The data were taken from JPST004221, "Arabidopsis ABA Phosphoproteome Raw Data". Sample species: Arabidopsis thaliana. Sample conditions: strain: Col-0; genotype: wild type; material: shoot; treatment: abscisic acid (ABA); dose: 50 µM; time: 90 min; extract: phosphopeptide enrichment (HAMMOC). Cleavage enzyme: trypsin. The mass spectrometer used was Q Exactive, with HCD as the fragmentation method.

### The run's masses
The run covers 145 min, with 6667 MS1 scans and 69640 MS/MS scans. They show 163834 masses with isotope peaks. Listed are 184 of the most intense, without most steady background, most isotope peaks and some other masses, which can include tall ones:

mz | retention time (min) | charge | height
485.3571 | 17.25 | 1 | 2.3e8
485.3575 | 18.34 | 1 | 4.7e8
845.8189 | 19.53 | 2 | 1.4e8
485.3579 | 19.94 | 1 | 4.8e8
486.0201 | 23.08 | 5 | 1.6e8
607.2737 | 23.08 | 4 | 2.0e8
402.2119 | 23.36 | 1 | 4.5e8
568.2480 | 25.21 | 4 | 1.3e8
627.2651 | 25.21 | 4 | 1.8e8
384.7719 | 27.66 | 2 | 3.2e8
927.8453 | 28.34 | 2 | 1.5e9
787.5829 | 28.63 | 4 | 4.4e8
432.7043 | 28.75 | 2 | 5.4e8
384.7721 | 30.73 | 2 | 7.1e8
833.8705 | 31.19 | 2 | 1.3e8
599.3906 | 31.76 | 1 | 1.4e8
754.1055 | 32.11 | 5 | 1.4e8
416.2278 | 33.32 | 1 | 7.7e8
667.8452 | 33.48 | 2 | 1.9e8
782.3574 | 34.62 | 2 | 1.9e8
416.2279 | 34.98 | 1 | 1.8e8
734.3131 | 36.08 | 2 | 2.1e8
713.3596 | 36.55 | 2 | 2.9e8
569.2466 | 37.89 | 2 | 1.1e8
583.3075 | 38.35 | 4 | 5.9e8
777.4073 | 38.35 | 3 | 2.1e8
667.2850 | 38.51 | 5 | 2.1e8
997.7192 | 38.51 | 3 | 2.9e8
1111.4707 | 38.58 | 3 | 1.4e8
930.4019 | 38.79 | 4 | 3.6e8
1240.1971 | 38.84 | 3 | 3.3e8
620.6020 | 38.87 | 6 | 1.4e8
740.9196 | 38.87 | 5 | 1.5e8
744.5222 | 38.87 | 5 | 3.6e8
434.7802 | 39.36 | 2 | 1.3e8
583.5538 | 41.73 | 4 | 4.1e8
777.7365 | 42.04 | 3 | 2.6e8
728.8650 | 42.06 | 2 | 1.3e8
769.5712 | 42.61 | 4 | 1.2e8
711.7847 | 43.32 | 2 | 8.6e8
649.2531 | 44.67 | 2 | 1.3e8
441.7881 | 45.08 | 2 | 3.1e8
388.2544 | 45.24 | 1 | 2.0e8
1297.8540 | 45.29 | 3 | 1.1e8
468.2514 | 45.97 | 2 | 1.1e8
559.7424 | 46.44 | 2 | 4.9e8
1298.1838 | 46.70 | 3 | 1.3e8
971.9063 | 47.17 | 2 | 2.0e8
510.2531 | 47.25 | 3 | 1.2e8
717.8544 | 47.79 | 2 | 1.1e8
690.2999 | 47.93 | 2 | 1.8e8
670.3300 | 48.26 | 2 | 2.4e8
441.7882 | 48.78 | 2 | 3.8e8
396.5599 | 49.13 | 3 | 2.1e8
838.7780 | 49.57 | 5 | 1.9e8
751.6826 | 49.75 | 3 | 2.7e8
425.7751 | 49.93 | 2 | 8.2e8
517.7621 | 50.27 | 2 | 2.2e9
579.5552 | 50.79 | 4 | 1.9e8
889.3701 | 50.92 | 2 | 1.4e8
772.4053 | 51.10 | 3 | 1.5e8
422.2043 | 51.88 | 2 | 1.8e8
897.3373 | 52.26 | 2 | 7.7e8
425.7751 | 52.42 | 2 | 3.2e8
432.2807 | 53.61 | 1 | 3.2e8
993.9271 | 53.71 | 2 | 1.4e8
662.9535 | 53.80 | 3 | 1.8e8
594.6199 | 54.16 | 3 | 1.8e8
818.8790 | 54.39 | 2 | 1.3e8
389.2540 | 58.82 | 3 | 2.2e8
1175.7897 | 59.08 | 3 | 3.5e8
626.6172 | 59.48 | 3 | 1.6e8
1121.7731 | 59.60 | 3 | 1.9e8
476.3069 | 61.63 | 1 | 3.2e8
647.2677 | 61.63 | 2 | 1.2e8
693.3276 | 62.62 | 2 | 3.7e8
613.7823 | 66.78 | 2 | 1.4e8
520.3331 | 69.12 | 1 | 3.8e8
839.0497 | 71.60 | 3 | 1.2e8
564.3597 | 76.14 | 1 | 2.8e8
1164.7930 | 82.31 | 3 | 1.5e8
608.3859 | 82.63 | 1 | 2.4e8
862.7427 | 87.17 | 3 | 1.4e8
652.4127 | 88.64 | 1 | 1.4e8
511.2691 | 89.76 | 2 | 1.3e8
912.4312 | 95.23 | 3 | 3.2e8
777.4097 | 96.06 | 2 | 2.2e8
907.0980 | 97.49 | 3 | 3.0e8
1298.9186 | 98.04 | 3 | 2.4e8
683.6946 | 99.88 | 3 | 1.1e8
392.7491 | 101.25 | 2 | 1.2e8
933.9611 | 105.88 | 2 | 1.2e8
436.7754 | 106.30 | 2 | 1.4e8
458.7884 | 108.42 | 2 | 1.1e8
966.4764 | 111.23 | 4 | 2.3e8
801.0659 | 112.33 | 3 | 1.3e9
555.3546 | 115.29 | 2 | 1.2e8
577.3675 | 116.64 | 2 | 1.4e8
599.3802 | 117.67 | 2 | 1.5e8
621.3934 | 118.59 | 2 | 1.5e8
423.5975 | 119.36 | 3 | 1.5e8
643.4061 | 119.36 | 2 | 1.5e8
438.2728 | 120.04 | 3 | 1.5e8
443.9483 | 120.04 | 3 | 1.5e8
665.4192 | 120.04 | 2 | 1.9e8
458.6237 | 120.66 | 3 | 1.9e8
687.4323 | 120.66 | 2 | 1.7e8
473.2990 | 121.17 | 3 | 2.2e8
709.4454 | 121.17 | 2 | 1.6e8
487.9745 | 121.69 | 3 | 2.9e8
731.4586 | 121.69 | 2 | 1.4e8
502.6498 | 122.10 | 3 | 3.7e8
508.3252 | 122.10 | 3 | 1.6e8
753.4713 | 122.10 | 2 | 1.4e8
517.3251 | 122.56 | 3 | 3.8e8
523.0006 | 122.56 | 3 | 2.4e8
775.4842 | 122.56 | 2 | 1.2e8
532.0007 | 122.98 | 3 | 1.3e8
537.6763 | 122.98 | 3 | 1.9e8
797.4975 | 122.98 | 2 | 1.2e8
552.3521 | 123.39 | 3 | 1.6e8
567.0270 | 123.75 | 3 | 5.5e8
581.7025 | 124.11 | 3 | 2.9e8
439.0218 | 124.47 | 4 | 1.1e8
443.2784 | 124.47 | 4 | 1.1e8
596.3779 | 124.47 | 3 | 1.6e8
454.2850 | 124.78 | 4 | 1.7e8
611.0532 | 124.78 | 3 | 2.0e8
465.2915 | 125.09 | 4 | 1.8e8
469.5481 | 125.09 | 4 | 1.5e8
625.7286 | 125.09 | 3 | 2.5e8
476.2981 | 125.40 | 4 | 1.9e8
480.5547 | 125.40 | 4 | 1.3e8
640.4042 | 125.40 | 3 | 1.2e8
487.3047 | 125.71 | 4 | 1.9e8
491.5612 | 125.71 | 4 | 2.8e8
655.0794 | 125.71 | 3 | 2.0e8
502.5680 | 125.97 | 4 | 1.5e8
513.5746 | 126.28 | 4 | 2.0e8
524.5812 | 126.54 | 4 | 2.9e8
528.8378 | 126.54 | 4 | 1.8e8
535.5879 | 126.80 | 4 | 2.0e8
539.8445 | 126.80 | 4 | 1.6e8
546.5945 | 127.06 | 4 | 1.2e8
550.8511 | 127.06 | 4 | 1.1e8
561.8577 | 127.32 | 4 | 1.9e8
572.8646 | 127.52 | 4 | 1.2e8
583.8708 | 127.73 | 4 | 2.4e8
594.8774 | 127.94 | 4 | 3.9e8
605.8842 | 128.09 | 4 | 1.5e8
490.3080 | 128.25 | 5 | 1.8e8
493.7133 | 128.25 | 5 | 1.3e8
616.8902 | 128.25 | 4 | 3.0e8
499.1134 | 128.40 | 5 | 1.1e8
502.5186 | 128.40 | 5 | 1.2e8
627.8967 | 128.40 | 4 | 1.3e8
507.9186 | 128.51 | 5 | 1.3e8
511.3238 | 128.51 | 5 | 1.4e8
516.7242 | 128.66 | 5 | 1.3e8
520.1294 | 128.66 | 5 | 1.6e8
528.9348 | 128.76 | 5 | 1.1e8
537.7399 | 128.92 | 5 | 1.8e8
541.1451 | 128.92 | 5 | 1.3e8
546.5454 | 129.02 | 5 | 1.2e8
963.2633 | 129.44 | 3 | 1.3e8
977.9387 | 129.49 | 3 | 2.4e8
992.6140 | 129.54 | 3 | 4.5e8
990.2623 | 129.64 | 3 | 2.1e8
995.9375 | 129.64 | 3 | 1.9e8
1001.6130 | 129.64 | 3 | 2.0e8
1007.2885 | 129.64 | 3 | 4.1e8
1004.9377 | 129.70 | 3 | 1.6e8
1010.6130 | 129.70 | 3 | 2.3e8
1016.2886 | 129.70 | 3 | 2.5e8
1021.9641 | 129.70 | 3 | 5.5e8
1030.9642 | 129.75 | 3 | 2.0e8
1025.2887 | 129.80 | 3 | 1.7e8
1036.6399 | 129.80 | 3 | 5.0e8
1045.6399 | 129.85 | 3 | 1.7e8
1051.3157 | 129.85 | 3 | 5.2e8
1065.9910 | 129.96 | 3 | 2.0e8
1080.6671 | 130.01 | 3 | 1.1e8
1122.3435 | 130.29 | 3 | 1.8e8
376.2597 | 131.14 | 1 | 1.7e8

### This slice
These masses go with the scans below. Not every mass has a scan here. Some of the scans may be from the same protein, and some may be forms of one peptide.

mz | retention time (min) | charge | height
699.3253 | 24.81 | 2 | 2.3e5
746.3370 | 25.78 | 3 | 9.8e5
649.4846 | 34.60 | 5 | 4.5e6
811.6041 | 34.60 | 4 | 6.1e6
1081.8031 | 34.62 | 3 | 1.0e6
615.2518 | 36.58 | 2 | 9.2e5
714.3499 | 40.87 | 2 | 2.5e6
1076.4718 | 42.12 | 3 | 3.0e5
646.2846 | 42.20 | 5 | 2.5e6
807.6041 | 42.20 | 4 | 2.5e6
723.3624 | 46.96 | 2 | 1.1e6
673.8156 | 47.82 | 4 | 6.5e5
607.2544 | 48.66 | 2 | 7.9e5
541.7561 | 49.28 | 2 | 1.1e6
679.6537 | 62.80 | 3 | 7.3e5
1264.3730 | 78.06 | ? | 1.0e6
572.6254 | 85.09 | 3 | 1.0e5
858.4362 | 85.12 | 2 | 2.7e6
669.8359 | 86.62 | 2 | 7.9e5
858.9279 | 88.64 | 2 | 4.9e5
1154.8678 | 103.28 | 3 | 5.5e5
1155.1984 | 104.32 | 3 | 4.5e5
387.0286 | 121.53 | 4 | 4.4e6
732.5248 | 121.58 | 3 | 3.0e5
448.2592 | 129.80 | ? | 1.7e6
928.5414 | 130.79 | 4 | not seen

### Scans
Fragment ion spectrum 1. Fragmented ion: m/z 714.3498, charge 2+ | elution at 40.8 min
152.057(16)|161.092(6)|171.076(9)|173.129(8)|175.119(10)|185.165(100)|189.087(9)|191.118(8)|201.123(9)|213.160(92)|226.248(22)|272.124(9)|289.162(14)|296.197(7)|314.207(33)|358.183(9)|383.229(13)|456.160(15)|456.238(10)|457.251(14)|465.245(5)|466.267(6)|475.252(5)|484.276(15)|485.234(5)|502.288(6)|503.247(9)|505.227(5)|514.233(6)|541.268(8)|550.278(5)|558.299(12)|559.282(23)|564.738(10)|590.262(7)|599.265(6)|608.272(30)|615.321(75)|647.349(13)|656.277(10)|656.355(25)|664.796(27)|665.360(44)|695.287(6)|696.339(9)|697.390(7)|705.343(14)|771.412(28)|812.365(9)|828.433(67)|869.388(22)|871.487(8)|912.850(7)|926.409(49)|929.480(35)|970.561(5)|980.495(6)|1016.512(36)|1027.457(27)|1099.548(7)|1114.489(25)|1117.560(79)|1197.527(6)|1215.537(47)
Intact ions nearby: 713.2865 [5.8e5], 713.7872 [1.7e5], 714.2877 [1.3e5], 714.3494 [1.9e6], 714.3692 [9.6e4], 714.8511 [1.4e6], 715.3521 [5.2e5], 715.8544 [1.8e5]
Annotation:
175.119 y_1 +R
289.162 y_2 +N
456.160 y_3 +S(ph)
656.277 y_5 +TV
812.365 y_7 +VG
869.388 y_8 +G
926.409 y_9 +G
1027.457 y_10 +T
514.233 y_10++
1114.489 y_11 +S
1215.537 y_12 +T
608.272 y_12++
213.160 b_2 +LV
314.207 b_3 +T
502.288 b_5 +ST
358.183 y_3-H3PO4
457.251 y_4-H3PO4
558.299 y_5-H3PO4
615.321 y_6-H3PO4
695.287 y_6-H2O
771.412 y_8-H3PO4
828.433 y_9-H3PO4
929.480 y_10-H3PO4
465.245 y_10-H3PO4++
505.227 y_10-H2O++
1016.512 y_11-H3PO4
1117.560 y_12-H3PO4
1197.527 y_12-H2O
559.282 y_12-H3PO4++
599.265 y_12-H2O++
296.197 b_3-H2O
383.229 b_4-H2O
484.276 b_5-H2O
697.390 b_8-H2O
185.165 a_2
665.360 prec-H3PO4++
705.343 prec-H2O++
161.092 internal-TS-CO
171.076 internal-TS-H2O
173.129 internal-VT-CO
189.087 internal-TS
201.123 internal-VT
Putative peptide: LVTSTGGVGTVS(ph)NR
Reliability: very strong, 99%
Other candidates: nothing close

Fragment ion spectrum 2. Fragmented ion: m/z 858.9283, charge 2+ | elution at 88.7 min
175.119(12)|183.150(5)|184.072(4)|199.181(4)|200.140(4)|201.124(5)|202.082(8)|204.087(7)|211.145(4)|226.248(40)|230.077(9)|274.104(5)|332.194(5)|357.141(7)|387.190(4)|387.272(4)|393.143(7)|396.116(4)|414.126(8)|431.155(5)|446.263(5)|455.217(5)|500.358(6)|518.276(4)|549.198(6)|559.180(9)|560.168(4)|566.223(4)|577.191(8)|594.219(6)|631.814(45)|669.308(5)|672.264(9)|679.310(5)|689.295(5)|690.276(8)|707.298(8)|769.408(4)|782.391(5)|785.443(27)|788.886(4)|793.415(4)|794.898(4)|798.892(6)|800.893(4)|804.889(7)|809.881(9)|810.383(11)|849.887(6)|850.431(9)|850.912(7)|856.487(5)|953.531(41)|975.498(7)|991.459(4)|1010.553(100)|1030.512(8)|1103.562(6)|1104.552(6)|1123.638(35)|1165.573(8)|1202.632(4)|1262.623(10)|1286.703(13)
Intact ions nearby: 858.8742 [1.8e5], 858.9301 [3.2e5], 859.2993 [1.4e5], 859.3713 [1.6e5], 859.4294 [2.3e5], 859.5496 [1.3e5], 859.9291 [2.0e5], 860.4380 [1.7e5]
Annotation:
446.263 y_4
785.443 y_7 +PLE
856.487 y_8 +A
953.531 y_9 +P
1010.553 y_10 +G
1123.638 y_11 +L
1286.703 y_12 +Y
202.082 b_2 +SN
431.155 b_4 +N(deam)N
594.219 b_5 +Y
707.298 b_6 +L
200.140 y_2-H2O
201.124 y_2-NH3
184.072 b_2-H2O
414.126 b_4-NH3
577.191 b_5-NH3
689.295 b_6-H2O
690.276 b_6-NH3
566.223 a_5
679.310 a_6
183.150 internal-PL-CO
211.145 internal-PL
230.077 internal-NN(deam)
393.143 internal-N(deam)NY
455.217 internal-PLED
Putative peptide: SNN(deam)NYLGPAPLEDIAK
Reliability: moderate, 75%
Other candidates: SNNN(deam)YLGPAPLEDIAK, very weak, 15%; SN(deam)NNYLGPAPLEDIAK, very weak, 5%

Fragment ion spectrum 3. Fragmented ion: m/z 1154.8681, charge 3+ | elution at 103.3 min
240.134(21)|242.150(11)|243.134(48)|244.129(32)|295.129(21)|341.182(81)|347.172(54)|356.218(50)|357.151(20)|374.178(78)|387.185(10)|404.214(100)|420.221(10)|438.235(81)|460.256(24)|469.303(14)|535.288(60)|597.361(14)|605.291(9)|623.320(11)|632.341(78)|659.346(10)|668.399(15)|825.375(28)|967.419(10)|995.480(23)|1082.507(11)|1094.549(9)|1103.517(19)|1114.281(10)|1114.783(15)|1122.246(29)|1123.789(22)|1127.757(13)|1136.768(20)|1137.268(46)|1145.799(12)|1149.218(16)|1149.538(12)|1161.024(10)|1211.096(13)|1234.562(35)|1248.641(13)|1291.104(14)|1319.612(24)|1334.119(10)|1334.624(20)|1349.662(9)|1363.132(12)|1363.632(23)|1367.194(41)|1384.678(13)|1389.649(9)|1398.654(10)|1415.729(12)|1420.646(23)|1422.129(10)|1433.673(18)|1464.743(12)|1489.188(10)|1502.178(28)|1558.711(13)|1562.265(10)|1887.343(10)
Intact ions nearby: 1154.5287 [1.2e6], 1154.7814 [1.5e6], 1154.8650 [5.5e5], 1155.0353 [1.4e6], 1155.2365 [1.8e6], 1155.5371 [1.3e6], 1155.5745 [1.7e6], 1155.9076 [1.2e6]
Annotation:
605.291 y_6
1094.549 y_11
1103.517 y_22++
1161.024 y_23++ +D
1291.104 y_25++ +IF
1363.132 y_27++ +SG
1420.646 y_28++ +D
1502.178 y_29++ +Y
1558.711 y_30++ +L
347.172 b_3 +AFQ
460.256 b_4 +L
623.320 b_5 +Y
825.375 b_7 +DS
995.480 b_9 +GI
1234.562 b_23++
1319.612 b_25++ +AV
1363.632 y_27++ iso1
Putative peptide: AFQLYDSGIFDGSC(cam)GTQLDHGVVAVGYGTENGK
Reliability: strong, 90%
Other candidates: nothing close

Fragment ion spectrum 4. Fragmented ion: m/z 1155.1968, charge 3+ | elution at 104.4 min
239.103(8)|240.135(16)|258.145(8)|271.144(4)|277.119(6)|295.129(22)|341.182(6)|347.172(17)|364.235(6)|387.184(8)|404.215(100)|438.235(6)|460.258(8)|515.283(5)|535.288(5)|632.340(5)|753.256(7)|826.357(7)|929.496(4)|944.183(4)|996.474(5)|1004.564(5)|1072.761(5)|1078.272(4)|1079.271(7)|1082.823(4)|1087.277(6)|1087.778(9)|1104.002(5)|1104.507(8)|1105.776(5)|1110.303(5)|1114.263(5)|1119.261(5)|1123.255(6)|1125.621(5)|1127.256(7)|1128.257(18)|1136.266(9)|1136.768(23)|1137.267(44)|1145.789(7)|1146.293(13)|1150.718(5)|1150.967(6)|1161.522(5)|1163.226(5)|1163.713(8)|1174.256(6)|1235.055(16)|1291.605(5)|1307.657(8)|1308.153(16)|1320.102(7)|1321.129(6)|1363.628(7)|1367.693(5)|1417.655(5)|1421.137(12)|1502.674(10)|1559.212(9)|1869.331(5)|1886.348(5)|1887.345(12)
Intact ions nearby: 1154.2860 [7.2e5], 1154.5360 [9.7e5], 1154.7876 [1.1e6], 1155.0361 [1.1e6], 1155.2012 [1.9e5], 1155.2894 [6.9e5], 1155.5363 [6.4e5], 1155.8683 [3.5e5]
Relative to scan 3, the neutral mass is about 0.99 Da heavier. The peaks in common include scan 3's b_3 and b_4. Shifted by that mass, divided by the ion's charge: that scan's y_22++ to 1104.002, y_23++ to 1161.522, y_25++ to 1291.605, y_27++ to 1363.628, y_28++ to 1421.137.
Annotation:
826.357 y_8
996.474 y_10 +AV
1104.002 y_22++
1161.522 y_23++ +D
1235.055 y_24++ +F
1291.605 y_25++ +I
1320.102 y_26++ +G
1363.628 y_27++ +S
1421.137 y_28++ +D
1502.674 y_29++ +Y
1559.212 y_30++ +L
347.172 b_3 +AFQ
460.258 b_4 +L
295.129 y_6-NH3++
240.135 internal-SGI-H2O
258.145 internal-SGI
1104.507 y_22++ iso1
Putative peptide: AFQLYDSGIFDGSC(cam)GTQLDHGVVAVGYGTEN(deam)GK
Reliability: moderate, 70%
Other candidates: nothing close

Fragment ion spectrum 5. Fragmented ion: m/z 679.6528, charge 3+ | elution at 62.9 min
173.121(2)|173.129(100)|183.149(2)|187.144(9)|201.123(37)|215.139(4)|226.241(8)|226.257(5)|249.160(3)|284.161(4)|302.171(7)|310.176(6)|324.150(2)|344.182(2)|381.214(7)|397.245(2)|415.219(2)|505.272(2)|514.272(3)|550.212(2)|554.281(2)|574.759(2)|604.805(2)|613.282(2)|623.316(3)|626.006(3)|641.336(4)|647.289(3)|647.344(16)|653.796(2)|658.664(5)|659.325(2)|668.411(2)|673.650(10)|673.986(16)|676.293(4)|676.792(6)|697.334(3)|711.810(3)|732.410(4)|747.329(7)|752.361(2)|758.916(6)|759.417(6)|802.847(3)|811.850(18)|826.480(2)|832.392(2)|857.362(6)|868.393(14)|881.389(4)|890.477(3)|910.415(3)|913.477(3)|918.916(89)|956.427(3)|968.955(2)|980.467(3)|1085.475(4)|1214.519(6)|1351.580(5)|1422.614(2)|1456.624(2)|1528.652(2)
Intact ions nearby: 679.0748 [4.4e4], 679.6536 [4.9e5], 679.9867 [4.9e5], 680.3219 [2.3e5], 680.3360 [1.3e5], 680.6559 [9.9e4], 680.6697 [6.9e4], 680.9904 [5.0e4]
Annotation:
310.176 y_2 +YK
381.214 y_3 +A
697.334 y_6 +C(cam)GV
857.362 y_7 +C(cam)
956.427 y_8 +V
1085.475 y_9 +E
1214.519 y_10 +E
1351.580 y_11 +H
676.293 y_11++
1422.614 y_12 +A
711.810 y_12++
747.329 y_13++ +A
811.850 y_14++ +E
868.393 y_15++ +L
918.916 y_16++ +T
201.123 b_2 +TV
302.171 b_3 +T
802.847 y_14-H2O++
284.161 b_3-H2O
397.245 b_4-H2O
173.129 a_2
673.650 prec-H2O+++
187.144 internal-TL-CO
215.139 internal-TL
344.182 internal-TLE
415.219 internal-TLEA
673.986 prec-H2O+++ iso1
676.792 y_11++ iso1
Putative peptide: TVTLEAAHEEVC(cam)C(cam)GVAYK
Reliability: very strong, 99%
Other candidates: nothing close

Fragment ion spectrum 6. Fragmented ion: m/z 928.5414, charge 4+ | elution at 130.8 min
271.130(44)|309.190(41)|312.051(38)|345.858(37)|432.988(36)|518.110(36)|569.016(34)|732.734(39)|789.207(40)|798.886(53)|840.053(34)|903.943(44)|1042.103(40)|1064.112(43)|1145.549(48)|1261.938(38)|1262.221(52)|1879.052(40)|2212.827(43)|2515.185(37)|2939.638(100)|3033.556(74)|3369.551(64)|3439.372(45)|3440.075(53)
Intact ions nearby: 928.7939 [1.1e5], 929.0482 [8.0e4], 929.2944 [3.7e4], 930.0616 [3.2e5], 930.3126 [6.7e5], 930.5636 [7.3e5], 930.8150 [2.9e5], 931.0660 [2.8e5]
Annotation: no assignments
Putative peptide: no confident match

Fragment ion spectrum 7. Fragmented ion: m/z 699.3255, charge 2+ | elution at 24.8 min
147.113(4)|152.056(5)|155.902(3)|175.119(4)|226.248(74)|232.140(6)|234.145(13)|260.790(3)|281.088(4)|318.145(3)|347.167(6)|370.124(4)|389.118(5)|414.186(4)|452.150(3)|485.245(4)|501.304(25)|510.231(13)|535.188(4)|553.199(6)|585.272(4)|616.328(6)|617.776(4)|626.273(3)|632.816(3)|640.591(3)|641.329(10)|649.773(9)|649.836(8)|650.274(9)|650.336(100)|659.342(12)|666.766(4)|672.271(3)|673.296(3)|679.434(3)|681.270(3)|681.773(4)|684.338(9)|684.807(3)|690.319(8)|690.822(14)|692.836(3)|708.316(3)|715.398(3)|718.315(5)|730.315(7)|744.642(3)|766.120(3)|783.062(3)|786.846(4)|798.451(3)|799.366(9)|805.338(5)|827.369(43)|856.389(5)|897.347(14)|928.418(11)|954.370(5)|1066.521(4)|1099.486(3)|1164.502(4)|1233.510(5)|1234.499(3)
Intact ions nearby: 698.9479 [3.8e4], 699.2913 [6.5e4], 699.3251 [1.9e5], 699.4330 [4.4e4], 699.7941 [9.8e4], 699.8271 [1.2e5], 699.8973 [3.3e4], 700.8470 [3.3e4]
Annotation:
147.113 y_1 +K
234.145 y_2 +S
501.304 y_5 +GPL
616.328 y_6 +D
715.398 y_7 +V
897.347 b_8
954.370 b_9 +G
1164.502 b_11 +PL
626.273 b_12++ +S
585.272 b_6-H3PO4
684.338 b_7-H3PO4
799.366 b_8-H3PO4
856.389 b_9-H3PO4
1066.521 b_11-H3PO4
1234.499 b_12-NH3
650.336 prec-H3PO4++
690.319 prec-H2O++
Putative peptide: S(ph)ASRNSVDGPLSK
Reliability: weak, 50%
Other candidates: SASRNS(ph)VDGPLSK, very weak, 30%; SAS(ph)RNSVDGPLSK, very weak, 20%

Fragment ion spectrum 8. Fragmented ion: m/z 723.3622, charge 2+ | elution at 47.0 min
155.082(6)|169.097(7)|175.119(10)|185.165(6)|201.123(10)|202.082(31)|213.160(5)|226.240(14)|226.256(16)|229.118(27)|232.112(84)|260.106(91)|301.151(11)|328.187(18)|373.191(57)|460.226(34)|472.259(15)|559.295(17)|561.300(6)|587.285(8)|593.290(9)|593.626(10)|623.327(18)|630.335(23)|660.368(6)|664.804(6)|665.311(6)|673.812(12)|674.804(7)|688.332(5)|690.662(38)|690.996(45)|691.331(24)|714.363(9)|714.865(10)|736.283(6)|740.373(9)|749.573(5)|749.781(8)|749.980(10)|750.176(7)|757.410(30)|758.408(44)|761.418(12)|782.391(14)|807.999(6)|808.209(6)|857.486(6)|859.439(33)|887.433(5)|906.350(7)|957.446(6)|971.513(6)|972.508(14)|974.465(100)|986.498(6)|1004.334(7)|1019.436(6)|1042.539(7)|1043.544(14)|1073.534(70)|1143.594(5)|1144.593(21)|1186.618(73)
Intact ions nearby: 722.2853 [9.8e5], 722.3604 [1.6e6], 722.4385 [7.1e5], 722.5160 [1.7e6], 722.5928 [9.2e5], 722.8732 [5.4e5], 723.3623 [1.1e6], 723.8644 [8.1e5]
Annotation:
175.119 y_1 +R
460.226 y_4 +GNN
559.295 y_5 +V
630.335 y_6 +A
859.439 y_8 +TQ
974.465 y_9 +D
1073.534 y_10 +V
1186.618 y_11 +L
260.106 b_2 +C(cam)V
373.191 b_3 +L
472.259 b_4 +V
587.285 b_5 +D
688.332 b_6 +T
887.433 b_8 +QA
986.498 b_9 +V
957.446 y_9-NH3
232.112 a_2
714.363 prec-H2O++
185.165 internal-VL-CO
213.160 internal-VL
301.151 internal-TQA
328.187 internal-LVD
714.865 prec-H2O++ iso1
Putative peptide: C(cam)VLVDTQAVGNNR
Reliability: very strong, 99%
Other candidates: nothing close

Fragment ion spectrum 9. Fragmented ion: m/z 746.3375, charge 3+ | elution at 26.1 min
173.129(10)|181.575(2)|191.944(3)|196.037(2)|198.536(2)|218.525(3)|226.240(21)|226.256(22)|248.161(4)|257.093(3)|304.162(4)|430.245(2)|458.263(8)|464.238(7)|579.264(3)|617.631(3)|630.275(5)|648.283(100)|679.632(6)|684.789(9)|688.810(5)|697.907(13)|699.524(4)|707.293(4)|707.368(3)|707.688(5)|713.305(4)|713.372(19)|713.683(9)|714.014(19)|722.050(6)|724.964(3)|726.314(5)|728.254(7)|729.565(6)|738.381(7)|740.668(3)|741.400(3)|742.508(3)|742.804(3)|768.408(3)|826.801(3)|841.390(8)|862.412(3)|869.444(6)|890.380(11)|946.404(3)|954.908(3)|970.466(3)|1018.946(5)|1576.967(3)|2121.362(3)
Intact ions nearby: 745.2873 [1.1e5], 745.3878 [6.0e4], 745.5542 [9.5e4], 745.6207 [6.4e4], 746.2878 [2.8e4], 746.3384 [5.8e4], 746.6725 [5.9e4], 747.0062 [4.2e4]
Annotation:
684.789 y_12++
890.380 y_16++
954.908 y_17++ +E
1018.946 y_18++ +K
679.632 y_18+++
458.263 b_4
869.444 b_8
688.810 b_12++
841.390 y_16-H3PO4++
173.129 a_2
713.683 prec-H3PO4+++
740.668 prec-NH3+++
714.014 prec-H3PO4+++ iso1
Putative peptide: SLKEPNAEPKS(ph)DGEEQEAAK
Reliability: strong, 90%
Other candidates: nothing close

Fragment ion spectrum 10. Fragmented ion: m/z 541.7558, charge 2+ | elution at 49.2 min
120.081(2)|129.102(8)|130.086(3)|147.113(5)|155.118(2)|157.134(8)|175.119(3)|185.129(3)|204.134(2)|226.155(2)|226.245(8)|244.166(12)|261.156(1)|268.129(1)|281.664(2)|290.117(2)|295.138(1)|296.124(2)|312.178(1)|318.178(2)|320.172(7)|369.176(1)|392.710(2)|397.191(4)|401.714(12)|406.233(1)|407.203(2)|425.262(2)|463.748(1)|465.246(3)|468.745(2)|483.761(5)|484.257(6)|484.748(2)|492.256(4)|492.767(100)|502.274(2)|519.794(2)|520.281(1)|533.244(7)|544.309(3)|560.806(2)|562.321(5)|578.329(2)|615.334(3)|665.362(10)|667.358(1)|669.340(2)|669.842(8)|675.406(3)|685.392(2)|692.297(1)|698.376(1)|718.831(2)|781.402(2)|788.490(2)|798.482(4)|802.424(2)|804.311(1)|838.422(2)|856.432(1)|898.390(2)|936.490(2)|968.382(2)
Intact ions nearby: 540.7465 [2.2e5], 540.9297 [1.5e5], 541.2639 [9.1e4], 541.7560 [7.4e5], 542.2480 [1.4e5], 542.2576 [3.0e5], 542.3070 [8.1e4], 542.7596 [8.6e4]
Annotation:
147.113 y_1 +K
204.134 y_2 +G
261.156 y_3 +G
318.178 y_4 +G
465.246 y_5 +F
578.329 y_6 +I
665.362 y_7 +S
802.424 y_8 +H
401.714 y_8++
129.102 y_1-H2O
130.086 y_1-NH3
392.710 y_8-H2O++
320.172 b_3-H3PO4
407.203 b_4-H3PO4
667.358 b_6-H3PO4
781.402 b_8-H3PO4
838.422 b_9-H3PO4
492.767 prec-H3PO4++
533.244 prec-NH3++
120.081 imm. F
Putative peptide: S(ph)IHSIFGGGK
Reliability: very strong, 99%
Other candidates: nothing close

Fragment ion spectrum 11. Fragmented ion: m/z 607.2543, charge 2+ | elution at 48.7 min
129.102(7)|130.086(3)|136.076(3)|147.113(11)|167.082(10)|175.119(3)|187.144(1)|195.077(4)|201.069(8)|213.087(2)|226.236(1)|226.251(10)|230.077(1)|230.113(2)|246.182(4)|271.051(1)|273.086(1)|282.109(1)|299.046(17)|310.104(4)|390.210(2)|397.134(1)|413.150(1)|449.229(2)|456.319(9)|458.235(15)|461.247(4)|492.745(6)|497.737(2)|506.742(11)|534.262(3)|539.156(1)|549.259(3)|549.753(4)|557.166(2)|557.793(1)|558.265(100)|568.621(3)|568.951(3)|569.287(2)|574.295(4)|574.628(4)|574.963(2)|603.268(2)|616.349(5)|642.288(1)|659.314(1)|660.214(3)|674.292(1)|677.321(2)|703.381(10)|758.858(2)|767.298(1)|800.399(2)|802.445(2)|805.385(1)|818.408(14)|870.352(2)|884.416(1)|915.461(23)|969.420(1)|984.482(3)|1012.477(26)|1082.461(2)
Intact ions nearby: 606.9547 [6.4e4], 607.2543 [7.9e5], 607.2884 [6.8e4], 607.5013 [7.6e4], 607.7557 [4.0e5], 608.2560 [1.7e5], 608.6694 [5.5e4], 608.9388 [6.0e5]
Annotation:
147.113 y_1 +K
246.182 y_2 +V
456.319 y_4 +PL
616.349 y_5 +C(cam)
703.381 y_6 +S
818.408 y_7 +D
915.461 y_8 +P
458.235 y_8++
1082.461 y_9 +S(ph)
299.046 b_2 +MS(ph)
129.102 y_1-H2O
130.086 y_1-NH3
800.399 y_7-H2O
449.229 y_8-H2O++
984.482 y_9-H3PO4
492.745 y_9-H3PO4++
201.069 b_2-H3PO4
413.150 b_4-H3PO4
660.214 b_6-H3PO4
870.352 b_8-H3PO4
969.420 b_9-H3PO4
271.051 a_2
558.265 prec-H3PO4++
213.087 internal-PD
Putative peptide: MS(ph)PDSC(cam)PLVK
Reliability: very strong, 99%
Other candidates: nothing close

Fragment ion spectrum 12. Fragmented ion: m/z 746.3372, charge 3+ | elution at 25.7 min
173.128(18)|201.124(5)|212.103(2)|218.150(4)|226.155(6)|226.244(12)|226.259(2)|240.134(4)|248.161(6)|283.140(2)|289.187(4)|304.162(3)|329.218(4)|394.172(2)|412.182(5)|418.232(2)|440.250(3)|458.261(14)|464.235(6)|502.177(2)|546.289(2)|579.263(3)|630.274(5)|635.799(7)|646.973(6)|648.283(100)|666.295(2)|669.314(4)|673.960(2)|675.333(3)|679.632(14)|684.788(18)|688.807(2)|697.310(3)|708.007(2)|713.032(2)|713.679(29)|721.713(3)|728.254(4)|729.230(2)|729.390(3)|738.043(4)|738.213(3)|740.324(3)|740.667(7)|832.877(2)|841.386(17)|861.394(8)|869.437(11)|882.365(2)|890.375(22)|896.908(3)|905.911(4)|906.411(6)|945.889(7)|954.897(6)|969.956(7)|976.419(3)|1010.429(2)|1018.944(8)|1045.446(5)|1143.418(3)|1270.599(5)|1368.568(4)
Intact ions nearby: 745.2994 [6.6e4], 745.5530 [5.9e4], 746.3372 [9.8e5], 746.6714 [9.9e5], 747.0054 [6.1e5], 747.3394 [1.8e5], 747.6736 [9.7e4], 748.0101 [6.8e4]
Same precursor as scan 9 and at about the same time. Shared peaks include that scan's b_4, b_8, b_12++, y_12++, y_16++, y_17++, y_18++ and y_18+++.
Annotation:
218.150 y_2 +AK
289.187 y_3 +A
418.232 y_4 +E
546.289 y_5 +Q
675.333 y_6 +E
861.394 y_8 +GE
976.419 y_9 +D
1143.418 y_10 +S(ph)
1368.568 y_12 +PK
684.788 y_12++
890.375 y_16++
954.897 y_17++ +E
1018.944 y_18++ +K
679.632 y_18+++
201.124 b_2 +SL
329.218 b_3 +K
458.261 b_4 +E
869.437 b_8
688.807 b_12++
1010.429 b_18++
1045.446 y_10-H3PO4
1270.599 y_12-H3PO4
635.799 y_12-H3PO4++
841.386 y_16-H3PO4++
905.911 y_17-H3PO4++
945.889 y_17-H2O++
969.956 y_18-H3PO4++
440.250 b_4-H2O
173.128 a_2
713.679 prec-H3PO4+++
740.667 prec-NH3+++
212.103 internal-PN
226.155 internal-PK
283.140 internal-PNA
412.182 internal-EPNA
906.411 y_17-H3PO4++ iso1
Putative peptide: SLKEPNAEPKS(ph)DGEEQEAAK
Reliability: very strong, 99%
Other candidates: nothing close

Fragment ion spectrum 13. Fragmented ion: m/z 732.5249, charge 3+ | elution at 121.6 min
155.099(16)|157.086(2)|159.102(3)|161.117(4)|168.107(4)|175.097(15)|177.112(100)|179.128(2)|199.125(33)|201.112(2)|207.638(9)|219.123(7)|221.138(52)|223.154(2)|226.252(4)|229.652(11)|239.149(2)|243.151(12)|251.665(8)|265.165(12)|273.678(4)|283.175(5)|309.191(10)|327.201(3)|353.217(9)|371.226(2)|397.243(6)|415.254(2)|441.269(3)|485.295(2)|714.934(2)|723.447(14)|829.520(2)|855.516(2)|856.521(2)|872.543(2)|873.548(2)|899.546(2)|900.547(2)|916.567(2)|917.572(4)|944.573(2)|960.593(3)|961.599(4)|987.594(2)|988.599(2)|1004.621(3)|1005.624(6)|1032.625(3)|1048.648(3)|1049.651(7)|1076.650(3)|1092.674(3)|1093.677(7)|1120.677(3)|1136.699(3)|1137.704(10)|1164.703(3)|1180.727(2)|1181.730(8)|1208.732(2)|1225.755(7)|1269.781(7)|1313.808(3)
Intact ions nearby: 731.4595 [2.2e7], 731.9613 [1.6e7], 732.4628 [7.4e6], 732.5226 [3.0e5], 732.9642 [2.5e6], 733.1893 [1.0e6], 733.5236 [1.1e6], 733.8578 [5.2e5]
Annotation: no assignments
Putative peptide: no confident match

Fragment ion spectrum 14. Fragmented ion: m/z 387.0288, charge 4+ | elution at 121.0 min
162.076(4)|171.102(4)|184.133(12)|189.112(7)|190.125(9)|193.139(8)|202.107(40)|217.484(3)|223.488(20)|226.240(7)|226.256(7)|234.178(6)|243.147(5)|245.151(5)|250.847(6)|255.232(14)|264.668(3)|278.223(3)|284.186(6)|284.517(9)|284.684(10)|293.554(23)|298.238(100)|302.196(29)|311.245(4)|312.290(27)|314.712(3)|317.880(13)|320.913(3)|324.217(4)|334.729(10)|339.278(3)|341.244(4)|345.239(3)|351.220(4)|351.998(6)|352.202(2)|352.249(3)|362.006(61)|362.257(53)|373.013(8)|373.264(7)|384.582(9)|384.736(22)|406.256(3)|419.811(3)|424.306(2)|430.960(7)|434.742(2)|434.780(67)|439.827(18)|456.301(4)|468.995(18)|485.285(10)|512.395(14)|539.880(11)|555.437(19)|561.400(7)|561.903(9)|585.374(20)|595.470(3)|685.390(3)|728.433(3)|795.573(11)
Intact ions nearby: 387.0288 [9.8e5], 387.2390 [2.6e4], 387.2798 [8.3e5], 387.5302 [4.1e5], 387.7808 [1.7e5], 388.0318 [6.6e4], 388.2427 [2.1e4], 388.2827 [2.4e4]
Annotation: no assignments
Putative peptide: unidentified

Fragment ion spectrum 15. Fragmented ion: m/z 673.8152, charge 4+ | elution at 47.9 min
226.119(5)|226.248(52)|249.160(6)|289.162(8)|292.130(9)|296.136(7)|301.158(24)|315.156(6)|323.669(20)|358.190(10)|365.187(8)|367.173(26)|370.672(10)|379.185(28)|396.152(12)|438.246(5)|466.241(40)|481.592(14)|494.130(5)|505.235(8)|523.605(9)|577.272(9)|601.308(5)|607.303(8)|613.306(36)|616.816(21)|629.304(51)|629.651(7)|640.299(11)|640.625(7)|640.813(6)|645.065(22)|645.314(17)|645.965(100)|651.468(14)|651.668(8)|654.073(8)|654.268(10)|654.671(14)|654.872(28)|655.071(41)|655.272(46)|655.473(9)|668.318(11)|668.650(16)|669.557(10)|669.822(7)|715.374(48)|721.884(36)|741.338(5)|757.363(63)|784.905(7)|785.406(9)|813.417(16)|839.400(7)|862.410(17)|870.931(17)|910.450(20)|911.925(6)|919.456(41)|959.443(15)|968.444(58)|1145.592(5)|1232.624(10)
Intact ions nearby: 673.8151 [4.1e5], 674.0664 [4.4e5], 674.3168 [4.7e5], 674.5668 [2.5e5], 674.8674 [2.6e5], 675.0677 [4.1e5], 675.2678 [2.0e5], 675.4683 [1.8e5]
Annotation: no assignments
Putative peptide: not identified

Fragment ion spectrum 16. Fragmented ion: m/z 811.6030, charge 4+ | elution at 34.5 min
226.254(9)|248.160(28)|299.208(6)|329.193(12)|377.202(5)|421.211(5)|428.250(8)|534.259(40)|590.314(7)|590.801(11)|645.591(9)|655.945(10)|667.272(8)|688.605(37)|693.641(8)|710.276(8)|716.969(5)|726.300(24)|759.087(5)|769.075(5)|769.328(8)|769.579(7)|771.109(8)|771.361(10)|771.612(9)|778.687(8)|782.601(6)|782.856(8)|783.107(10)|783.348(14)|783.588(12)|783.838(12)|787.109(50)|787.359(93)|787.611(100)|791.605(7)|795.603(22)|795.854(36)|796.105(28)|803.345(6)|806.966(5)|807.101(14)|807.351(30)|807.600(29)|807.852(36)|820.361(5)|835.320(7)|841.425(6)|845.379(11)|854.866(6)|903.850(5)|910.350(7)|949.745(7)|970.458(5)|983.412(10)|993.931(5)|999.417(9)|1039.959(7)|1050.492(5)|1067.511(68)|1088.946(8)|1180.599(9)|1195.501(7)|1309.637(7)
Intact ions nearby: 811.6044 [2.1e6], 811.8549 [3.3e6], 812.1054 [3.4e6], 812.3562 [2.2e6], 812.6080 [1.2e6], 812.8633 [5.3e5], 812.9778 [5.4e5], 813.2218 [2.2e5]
Annotation:
248.160 y_2 +TK
377.202 y_3 +E
590.314 y_5 +NV
421.211 y_7++ +NH
970.458 y_8 +E
1067.511 y_9 +P
534.259 y_9++
1180.599 y_10 +L
590.801 y_10++
1309.637 y_11 +E
778.687 y_19+++
769.075 y_25++++
299.208 b_3 +LGK
428.250 b_4 +E
710.276 b_6 +S(ph)D
910.350 b_8 +AE
835.320 b_14++
903.850 b_15++ +H
645.591 b_16+++ +Q
688.605 b_17+++ +E
1088.946 b_18++ +L
726.300 b_18+++
999.417 b_25+++
1050.492 y_9-NH3
854.866 b_15-H3PO4++
983.412 b_17-H3PO4++
1039.959 b_18-H3PO4++
787.109 prec-H3PO4++++
795.603 prec-CH4SO++++
807.101 prec-H2O++++
807.351 prec-NH3++++
769.328 y_25++++ iso1
769.579 y_25++++ iso2
787.359 prec-H3PO4++++ iso1
787.611 prec-H3PO4++++ iso2
795.854 prec-CH4SO++++ iso1
796.105 prec-CH4SO++++ iso2
807.600 prec-NH3++++ iso1
807.852 prec-NH3++++ iso2
Putative peptide: LGKES(ph)DAEPDRM(ox)EDHQELPENHNVETK
Reliability: very strong, 99%
Other candidates: nothing close

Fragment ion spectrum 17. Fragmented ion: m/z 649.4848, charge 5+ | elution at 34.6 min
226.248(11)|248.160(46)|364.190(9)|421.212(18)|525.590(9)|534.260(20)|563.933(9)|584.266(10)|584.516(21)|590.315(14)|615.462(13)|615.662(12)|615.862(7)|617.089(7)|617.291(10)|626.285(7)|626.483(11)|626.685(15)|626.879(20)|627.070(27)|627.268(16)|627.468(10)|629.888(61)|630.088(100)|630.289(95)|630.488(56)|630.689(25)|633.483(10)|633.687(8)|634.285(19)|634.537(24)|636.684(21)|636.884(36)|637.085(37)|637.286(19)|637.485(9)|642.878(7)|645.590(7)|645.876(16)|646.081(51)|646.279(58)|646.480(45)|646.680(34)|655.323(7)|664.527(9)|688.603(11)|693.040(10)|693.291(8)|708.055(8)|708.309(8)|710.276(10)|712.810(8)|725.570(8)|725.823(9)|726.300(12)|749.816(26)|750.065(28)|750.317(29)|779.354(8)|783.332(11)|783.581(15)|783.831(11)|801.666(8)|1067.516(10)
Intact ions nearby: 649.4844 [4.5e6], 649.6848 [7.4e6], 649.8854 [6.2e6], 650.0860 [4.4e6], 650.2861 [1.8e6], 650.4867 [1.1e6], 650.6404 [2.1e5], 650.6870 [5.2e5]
Same neutral mass as scan 16, at another charge and at about the same time. Recurring here: that scan's b_16+++, b_17+++, b_18+++, y_2, y_5, y_7++, y_9 and y_9++.
Annotation:
248.160 y_2 +TK
590.315 y_5 +NVE
364.190 y_6++ +H
421.212 y_7++ +N
1067.516 y_9 +PE
534.260 y_9++
655.323 y_11++ +EL
525.590 y_13+++ +HQ
563.933 y_14+++ +D
615.462 y_25^5
710.276 b_6
645.590 b_16+++
688.603 b_17+++ +E
726.300 b_18+++ +L
801.666 b_20+++ +PE
629.888 prec-H3PO4^5
636.684 prec-CH4SO^5
645.876 prec-H2O^5
646.081 prec-NH3^5
615.662 y_25^5 iso1
615.862 y_25^5 iso2
630.088 prec-H3PO4^5 iso1
630.289 prec-H3PO4^5 iso2
630.488 prec-H3PO4^5 iso3
636.884 prec-CH4SO^5 iso1
637.085 prec-CH4SO^5 iso2
637.286 prec-CH4SO^5 iso3
646.279 prec-NH3^5 iso1
646.480 prec-NH3^5 iso2
646.680 prec-NH3^5 iso3
Putative peptide: LGKES(ph)DAEPDRM(ox)EDHQELPENHNVETK
Reliability: strong, 90%
Other candidates: nothing close

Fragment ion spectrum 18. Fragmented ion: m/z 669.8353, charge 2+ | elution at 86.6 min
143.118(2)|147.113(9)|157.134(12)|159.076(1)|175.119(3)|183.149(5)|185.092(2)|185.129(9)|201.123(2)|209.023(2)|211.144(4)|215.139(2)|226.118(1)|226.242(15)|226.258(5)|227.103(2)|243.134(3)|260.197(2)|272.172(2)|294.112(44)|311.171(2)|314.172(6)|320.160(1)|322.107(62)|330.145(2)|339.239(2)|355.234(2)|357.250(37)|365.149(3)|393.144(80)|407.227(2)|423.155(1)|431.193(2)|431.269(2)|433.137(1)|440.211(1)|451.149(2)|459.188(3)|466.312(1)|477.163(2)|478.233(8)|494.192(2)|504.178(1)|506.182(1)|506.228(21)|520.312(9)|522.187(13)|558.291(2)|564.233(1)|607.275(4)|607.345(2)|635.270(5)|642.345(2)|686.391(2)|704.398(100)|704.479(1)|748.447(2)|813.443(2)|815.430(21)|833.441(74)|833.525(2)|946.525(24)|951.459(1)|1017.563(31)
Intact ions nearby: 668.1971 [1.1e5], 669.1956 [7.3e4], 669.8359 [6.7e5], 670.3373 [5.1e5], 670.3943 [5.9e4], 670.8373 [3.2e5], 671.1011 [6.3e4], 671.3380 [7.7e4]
Annotation:
147.113 y_1 +K
260.197 y_2 +I
357.250 y_3 +P
520.312 y_4 +Y
607.345 y_5 +S
704.398 y_6 +P
833.441 y_7 +E
946.525 y_8 +I
1017.563 y_9 +A
209.023 b_2 +C(triox)G
322.107 b_3 +I
393.144 b_4 +A
506.228 b_5 +I
635.270 b_6 +E
339.239 y_3-H2O
686.391 y_6-H2O
815.430 y_7-H2O
294.112 a_3
365.149 a_4
478.233 a_5
607.275 a_6
157.134 internal-IA-CO
183.149 internal-PI-CO
185.092 internal-PS
185.129 internal-IA
211.144 internal-PI
215.139 internal-IE-CO
227.103 internal-EP
243.134 internal-IE
314.172 internal-AIE
355.234 internal-GIAI
558.291 internal-PSYPI
Putative peptide: C(triox)GIAIEPSYPIK
Reliability: strong, 85%
Other candidates: nothing close

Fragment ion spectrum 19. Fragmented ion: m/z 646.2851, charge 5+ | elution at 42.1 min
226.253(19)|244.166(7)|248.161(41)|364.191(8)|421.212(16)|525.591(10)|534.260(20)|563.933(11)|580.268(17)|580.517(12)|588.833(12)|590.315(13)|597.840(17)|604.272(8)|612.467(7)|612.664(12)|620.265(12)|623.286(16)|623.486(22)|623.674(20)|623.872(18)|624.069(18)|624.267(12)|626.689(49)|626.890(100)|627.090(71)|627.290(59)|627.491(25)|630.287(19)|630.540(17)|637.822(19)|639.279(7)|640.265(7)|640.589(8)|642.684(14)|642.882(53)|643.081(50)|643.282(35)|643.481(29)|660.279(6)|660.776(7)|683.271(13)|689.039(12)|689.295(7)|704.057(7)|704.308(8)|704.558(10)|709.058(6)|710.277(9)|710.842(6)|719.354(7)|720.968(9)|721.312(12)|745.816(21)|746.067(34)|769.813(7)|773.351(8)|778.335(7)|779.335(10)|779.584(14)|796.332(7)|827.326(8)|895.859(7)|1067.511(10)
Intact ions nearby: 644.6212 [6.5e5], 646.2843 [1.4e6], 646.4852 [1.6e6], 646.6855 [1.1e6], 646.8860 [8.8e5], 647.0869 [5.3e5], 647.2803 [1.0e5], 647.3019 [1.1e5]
Compared with scan 16, the neutral mass is about 15.99 Da lighter. Recurring here: that scan's b_6, y_2, y_5, y_7++, y_9 and y_9++. Shifted by that mass, divided by the ion's charge: that scan's b_14++ to 827.326, b_15++ to 895.859, b_16+++ to 640.265, b_17+++ to 683.271, b_18+++ to 720.968.
Annotation:
248.161 y_2 +TK
590.315 y_5 +NVE
364.191 y_6++ +H
421.212 y_7++ +N
1067.511 y_9 +PE
534.260 y_9++
719.354 y_12++ +QEL
525.591 y_13+++ +H
563.933 y_14+++ +D
773.351 y_19+++
710.277 b_6
769.813 b_13++
827.326 b_14++ +D
895.859 b_15++ +H
640.265 b_16+++ +Q
683.271 b_17+++ +E
720.968 b_18+++ +L
796.332 b_20+++ +PE
710.842 y_12-NH3++
778.335 b_14-H3PO4++
626.689 prec-H3PO4^5
642.684 prec-H2O^5
642.882 prec-NH3^5
626.890 prec-H3PO4^5 iso1
627.090 prec-H3PO4^5 iso2
627.290 prec-H3PO4^5 iso3
643.081 prec-NH3^5 iso1
643.282 prec-NH3^5 iso2
643.481 prec-NH3^5 iso3
Putative peptide: LGKES(ph)DAEPDRMEDHQELPENHNVETK
Reliability: strong, 90%
Other candidates: nothing close

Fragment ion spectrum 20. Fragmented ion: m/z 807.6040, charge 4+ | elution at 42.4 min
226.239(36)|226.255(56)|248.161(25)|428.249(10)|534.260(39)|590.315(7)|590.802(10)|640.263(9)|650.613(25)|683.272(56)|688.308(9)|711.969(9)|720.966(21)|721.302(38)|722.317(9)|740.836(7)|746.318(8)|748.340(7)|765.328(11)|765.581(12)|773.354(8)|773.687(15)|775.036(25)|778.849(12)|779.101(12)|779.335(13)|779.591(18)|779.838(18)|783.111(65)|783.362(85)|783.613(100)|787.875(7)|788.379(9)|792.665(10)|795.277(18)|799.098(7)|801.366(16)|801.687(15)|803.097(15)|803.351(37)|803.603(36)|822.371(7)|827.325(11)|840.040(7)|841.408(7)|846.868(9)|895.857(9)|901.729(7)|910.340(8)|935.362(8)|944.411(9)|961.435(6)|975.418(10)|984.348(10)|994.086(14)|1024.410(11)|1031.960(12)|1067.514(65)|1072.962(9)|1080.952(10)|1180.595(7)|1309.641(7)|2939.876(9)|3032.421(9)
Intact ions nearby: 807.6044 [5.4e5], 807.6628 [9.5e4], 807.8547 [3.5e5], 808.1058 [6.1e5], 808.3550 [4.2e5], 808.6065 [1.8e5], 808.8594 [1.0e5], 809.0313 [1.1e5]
The same neutral mass as scan 19, at another charge and at about the same time. The peaks in common include that scan's b_16+++, b_17+++, b_18+++, y_2, y_5, y_9, y_9++ and y_19+++.
Annotation:
248.161 y_2 +TK
590.315 y_5 +NVE
841.408 y_7 +NH
1067.514 y_9 +PE
534.260 y_9++
1180.595 y_10 +L
590.802 y_10++
1309.641 y_11 +E
787.875 y_13++ +HQ
773.354 y_19+++
840.040 y_21+++ +AE
779.335 y_26++++
428.249 b_4
827.325 b_14++
895.857 b_15++ +H
640.263 b_16+++ +Q
1024.410 b_17++ +E
683.272 b_17+++
1080.952 b_18++ +L
720.966 b_18+++
994.086 b_25+++
846.868 b_15-H3PO4++
1031.960 b_18-H3PO4++
783.111 prec-H3PO4++++
803.097 prec-H2O++++
803.351 prec-NH3++++
721.302 b_18+++ iso1
773.687 y_19+++ iso1
779.591 y_26++++ iso1
779.838 y_26++++ iso2
783.362 prec-H3PO4++++ iso1
783.613 prec-H3PO4++++ iso2
788.379 y_13++ iso1
803.603 prec-NH3++++ iso1
Putative peptide: LGKES(ph)DAEPDRMEDHQELPENHNVETK
Reliability: strong, 90%
Other candidates: nothing close

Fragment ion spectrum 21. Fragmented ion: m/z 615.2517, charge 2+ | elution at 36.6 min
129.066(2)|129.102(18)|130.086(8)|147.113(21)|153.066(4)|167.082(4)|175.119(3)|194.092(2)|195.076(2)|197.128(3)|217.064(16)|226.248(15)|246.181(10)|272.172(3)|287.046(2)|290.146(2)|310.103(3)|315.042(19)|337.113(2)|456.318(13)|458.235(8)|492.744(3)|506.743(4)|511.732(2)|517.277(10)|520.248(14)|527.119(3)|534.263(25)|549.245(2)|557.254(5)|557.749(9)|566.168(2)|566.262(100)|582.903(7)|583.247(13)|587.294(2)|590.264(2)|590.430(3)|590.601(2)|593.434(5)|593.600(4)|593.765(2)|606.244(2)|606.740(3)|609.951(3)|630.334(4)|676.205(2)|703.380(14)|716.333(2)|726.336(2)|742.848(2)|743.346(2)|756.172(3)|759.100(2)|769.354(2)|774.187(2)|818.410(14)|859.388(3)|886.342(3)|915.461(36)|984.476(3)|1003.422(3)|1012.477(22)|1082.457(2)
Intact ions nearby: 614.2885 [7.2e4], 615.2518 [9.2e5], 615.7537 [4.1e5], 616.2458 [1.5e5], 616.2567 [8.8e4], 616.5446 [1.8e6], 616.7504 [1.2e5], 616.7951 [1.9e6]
Compared with scan 11, the neutral mass is about 15.99 Da heavier. Shared peaks include that scan's y_1, y_2, y_4, y_6, y_7, y_8, y_8++ and y_9. Shifted by that mass: scan 11's b_2 to 315.042.
Annotation:
147.113 y_1 +K
246.181 y_2 +V
456.318 y_4 +PL
703.380 y_6 +SC(cam)
818.410 y_7 +D
915.461 y_8 +P
458.235 y_8++
1082.457 y_9 +S(ph)
315.042 b_2 +M(ox)S(ph)
527.119 b_4 +PD
774.187 b_6 +SC(cam)
129.102 y_1-H2O
130.086 y_1-NH3
984.476 y_9-H3PO4
492.744 y_9-H3PO4++
217.064 b_2-H3PO4
676.205 b_6-H3PO4
756.172 b_6-H2O
886.342 b_8-H3PO4
287.046 a_2
566.262 prec-H3PO4++
606.244 prec-H2O++
606.740 prec-NH3++
Putative peptide: M(ox)S(ph)PDSC(cam)PLVK
Reliability: very strong, 99%
Other candidates: nothing close

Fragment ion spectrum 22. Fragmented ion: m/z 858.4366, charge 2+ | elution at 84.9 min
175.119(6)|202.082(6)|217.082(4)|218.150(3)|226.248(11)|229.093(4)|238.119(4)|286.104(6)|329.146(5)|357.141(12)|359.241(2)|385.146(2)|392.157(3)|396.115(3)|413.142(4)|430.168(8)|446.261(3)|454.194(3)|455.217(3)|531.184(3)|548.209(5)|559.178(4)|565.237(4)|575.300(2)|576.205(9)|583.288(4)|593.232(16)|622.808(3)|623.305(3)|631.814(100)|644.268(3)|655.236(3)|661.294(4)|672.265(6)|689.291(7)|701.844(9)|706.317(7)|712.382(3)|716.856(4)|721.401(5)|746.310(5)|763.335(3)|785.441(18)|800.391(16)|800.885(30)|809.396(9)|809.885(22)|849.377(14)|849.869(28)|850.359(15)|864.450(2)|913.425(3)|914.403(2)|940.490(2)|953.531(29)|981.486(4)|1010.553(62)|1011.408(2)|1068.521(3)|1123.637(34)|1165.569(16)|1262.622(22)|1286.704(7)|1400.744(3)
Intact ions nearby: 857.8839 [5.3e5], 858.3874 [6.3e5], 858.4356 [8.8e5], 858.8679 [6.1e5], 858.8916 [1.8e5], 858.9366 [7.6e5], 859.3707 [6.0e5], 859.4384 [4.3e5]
Annotation:
218.150 y_2 +AK
446.261 y_4 +DI
575.300 y_5 +E
785.441 y_7 +PL
953.531 y_9 +PA
1010.553 y_10 +G
1123.637 y_11 +L
1286.704 y_12 +Y
1400.744 y_13 +N
202.082 b_2 +SN
430.168 b_4 +NN
593.232 b_5 +Y
706.317 b_6 +L
763.335 b_7 +G
413.142 b_4-NH3
576.205 b_5-NH3
689.291 b_6-NH3
746.310 b_7-NH3
913.425 b_9-H2O
914.403 b_9-NH3
565.237 a_5
392.157 internal-NNY
455.217 internal-PLED
623.305 internal-PAPLED
Putative peptide: SNNNYLGPAPLEDIAK
Reliability: very strong, 99%
Other candidates: nothing close

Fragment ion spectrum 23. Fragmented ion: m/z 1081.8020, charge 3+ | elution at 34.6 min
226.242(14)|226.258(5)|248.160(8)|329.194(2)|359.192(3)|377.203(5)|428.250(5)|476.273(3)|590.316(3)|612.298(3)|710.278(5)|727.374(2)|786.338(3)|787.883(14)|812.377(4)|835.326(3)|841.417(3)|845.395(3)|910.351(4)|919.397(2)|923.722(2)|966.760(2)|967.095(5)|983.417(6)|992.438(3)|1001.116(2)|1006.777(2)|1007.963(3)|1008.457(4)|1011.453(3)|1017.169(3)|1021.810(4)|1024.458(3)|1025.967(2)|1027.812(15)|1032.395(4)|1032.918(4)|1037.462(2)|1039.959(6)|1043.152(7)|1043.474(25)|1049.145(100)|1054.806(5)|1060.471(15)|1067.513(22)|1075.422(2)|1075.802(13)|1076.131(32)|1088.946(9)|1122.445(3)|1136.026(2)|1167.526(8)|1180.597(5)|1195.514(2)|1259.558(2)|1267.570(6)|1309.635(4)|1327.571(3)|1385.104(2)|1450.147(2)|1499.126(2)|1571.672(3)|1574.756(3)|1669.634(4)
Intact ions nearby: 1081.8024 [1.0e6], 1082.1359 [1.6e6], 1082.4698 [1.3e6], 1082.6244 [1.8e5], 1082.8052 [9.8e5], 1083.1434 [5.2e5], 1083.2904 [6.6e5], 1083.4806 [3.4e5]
The same neutral mass as scan 16, in a different charge state and at about the same time. Shared peaks include scan 16's b_14++, b_18++, y_2, y_3, y_5, y_9, y_10 and y_11.
Annotation:
248.160 y_2 +TK
377.203 y_3 +E
476.273 y_4 +V
590.316 y_5 +N
727.374 y_6 +H
841.417 y_7 +N
1067.513 y_9 +PE
1180.597 y_10 +L
1309.635 y_11 +E
1574.756 y_13 +HQ
787.883 y_13++
845.395 y_14++ +D
1167.526 y_19++
1267.570 y_21++ +AE
428.250 b_4
710.278 b_6 +S(ph)D
910.351 b_8 +AE
1122.445 b_10 +PD
1669.634 b_14
835.326 b_14++
1032.395 b_17++ +HQE
1088.946 b_18++ +L
359.192 y_3-H2O
612.298 b_6-H3PO4
812.377 b_8-H3PO4
1024.458 b_10-H3PO4
1571.672 b_14-H3PO4
786.338 b_14-H3PO4++
1039.959 b_18-H3PO4++
1385.104 b_24-H3PO4++
1049.145 prec-H3PO4+++
1060.471 prec-CH4SO+++
1075.802 prec-H2O+++
1076.131 prec-NH3+++
Putative peptide: LGKES(ph)DAEPDRM(ox)EDHQELPENHNVETK
Reliability: very strong, 99%
Other candidates: nothing close

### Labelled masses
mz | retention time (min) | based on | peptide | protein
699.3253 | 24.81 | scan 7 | S(ph)ASRNSVDGPLSK (site uncertain) | non-specific serine/threonine protein kinase (A0A7G2DU36)
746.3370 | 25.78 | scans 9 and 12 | SLKEPNAEPKS(ph)DGEEQEAAK | PDS5E
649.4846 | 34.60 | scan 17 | LGKES(ph)DAEPDRM(ox)EDHQELPENHNVETK | PDS5E
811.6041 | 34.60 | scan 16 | LGKES(ph)DAEPDRM(ox)EDHQELPENHNVETK | PDS5E
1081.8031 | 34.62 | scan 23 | LGKES(ph)DAEPDRM(ox)EDHQELPENHNVETK | PDS5E
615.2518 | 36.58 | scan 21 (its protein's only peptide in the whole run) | M(ox)S(ph)PDSC(cam)PLVK | At3g09800 (rests on one peptide)
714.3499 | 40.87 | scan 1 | LVTSTGGVGTVS(ph)NR | non-specific serine/threonine protein kinase (A0A7G2DU36)
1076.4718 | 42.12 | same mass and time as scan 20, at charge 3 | LGKES(ph)DAEPDRMEDHQELPENHNVETK | PDS5E
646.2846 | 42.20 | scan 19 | LGKES(ph)DAEPDRMEDHQELPENHNVETK | PDS5E
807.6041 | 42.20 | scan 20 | LGKES(ph)DAEPDRMEDHQELPENHNVETK | PDS5E
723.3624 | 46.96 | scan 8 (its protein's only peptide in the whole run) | C(cam)VLVDTQAVGNNR | PLDDELTA (rests on one peptide)
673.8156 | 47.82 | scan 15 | unknown | -
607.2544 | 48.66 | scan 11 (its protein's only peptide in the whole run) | MS(ph)PDSC(cam)PLVK | At3g09800 (rests on one peptide)
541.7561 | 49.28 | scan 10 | S(ph)IHSIFGGGK | RTNLB9
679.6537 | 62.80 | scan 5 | TVTLEAAHEEVC(cam)C(cam)GVAYK | GGCT2;3
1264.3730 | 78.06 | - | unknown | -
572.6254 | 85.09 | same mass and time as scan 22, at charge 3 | SNNNYLGPAPLEDIAK | GGCT2;3
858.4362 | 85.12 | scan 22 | SNNNYLGPAPLEDIAK | GGCT2;3
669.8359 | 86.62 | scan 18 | C(triox)GIAIEPSYPIK | RD21A
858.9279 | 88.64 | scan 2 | SNN(deam)NYLGPAPLEDIAK (site uncertain) | GGCT2;3
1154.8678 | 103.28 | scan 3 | AFQLYDSGIFDGSC(cam)GTQLDHGVVAVGYGTENGK | RD21A
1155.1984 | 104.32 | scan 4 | AFQLYDSGIFDGSC(cam)GTQLDHGVVAVGYGTEN(deam)GK (uncertain) | RD21A, if the peptide is right
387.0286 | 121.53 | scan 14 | unknown | -
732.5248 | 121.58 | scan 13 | unknown | -
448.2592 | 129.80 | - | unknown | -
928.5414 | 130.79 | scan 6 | unknown | -

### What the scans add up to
- Scans 1 and 7: 2 peptides of non-specific serine/threonine protein kinase (AT9943_LOCUS264, A0A7G2DU36). These scans cover residues 937-949 and 993-1006 of its 1047 residues.
- Scans 2, 5 and 22: 2 peptides of Gamma-glutamylcyclotransferase 2-3 (GGCT2;3, Q84QC1). These scans cover residues 51-68 and 122-137 of its 199 residues.
- Scans 3 and 18: 2 peptides of Cysteine proteinase RD21A (RD21A, P43297). These scans cover residues 278-310 and 342-353 of its 462 residues. Scan 4 may belong here too.
- Scans 9, 12, 16, 17, 19, 20 and 23: 2 peptides of Sister chromatid cohesion protein PDS5 homolog E (PDS5E, Q9S9P0). These scans cover residues 764-790 and 826-845 of its 990 residues.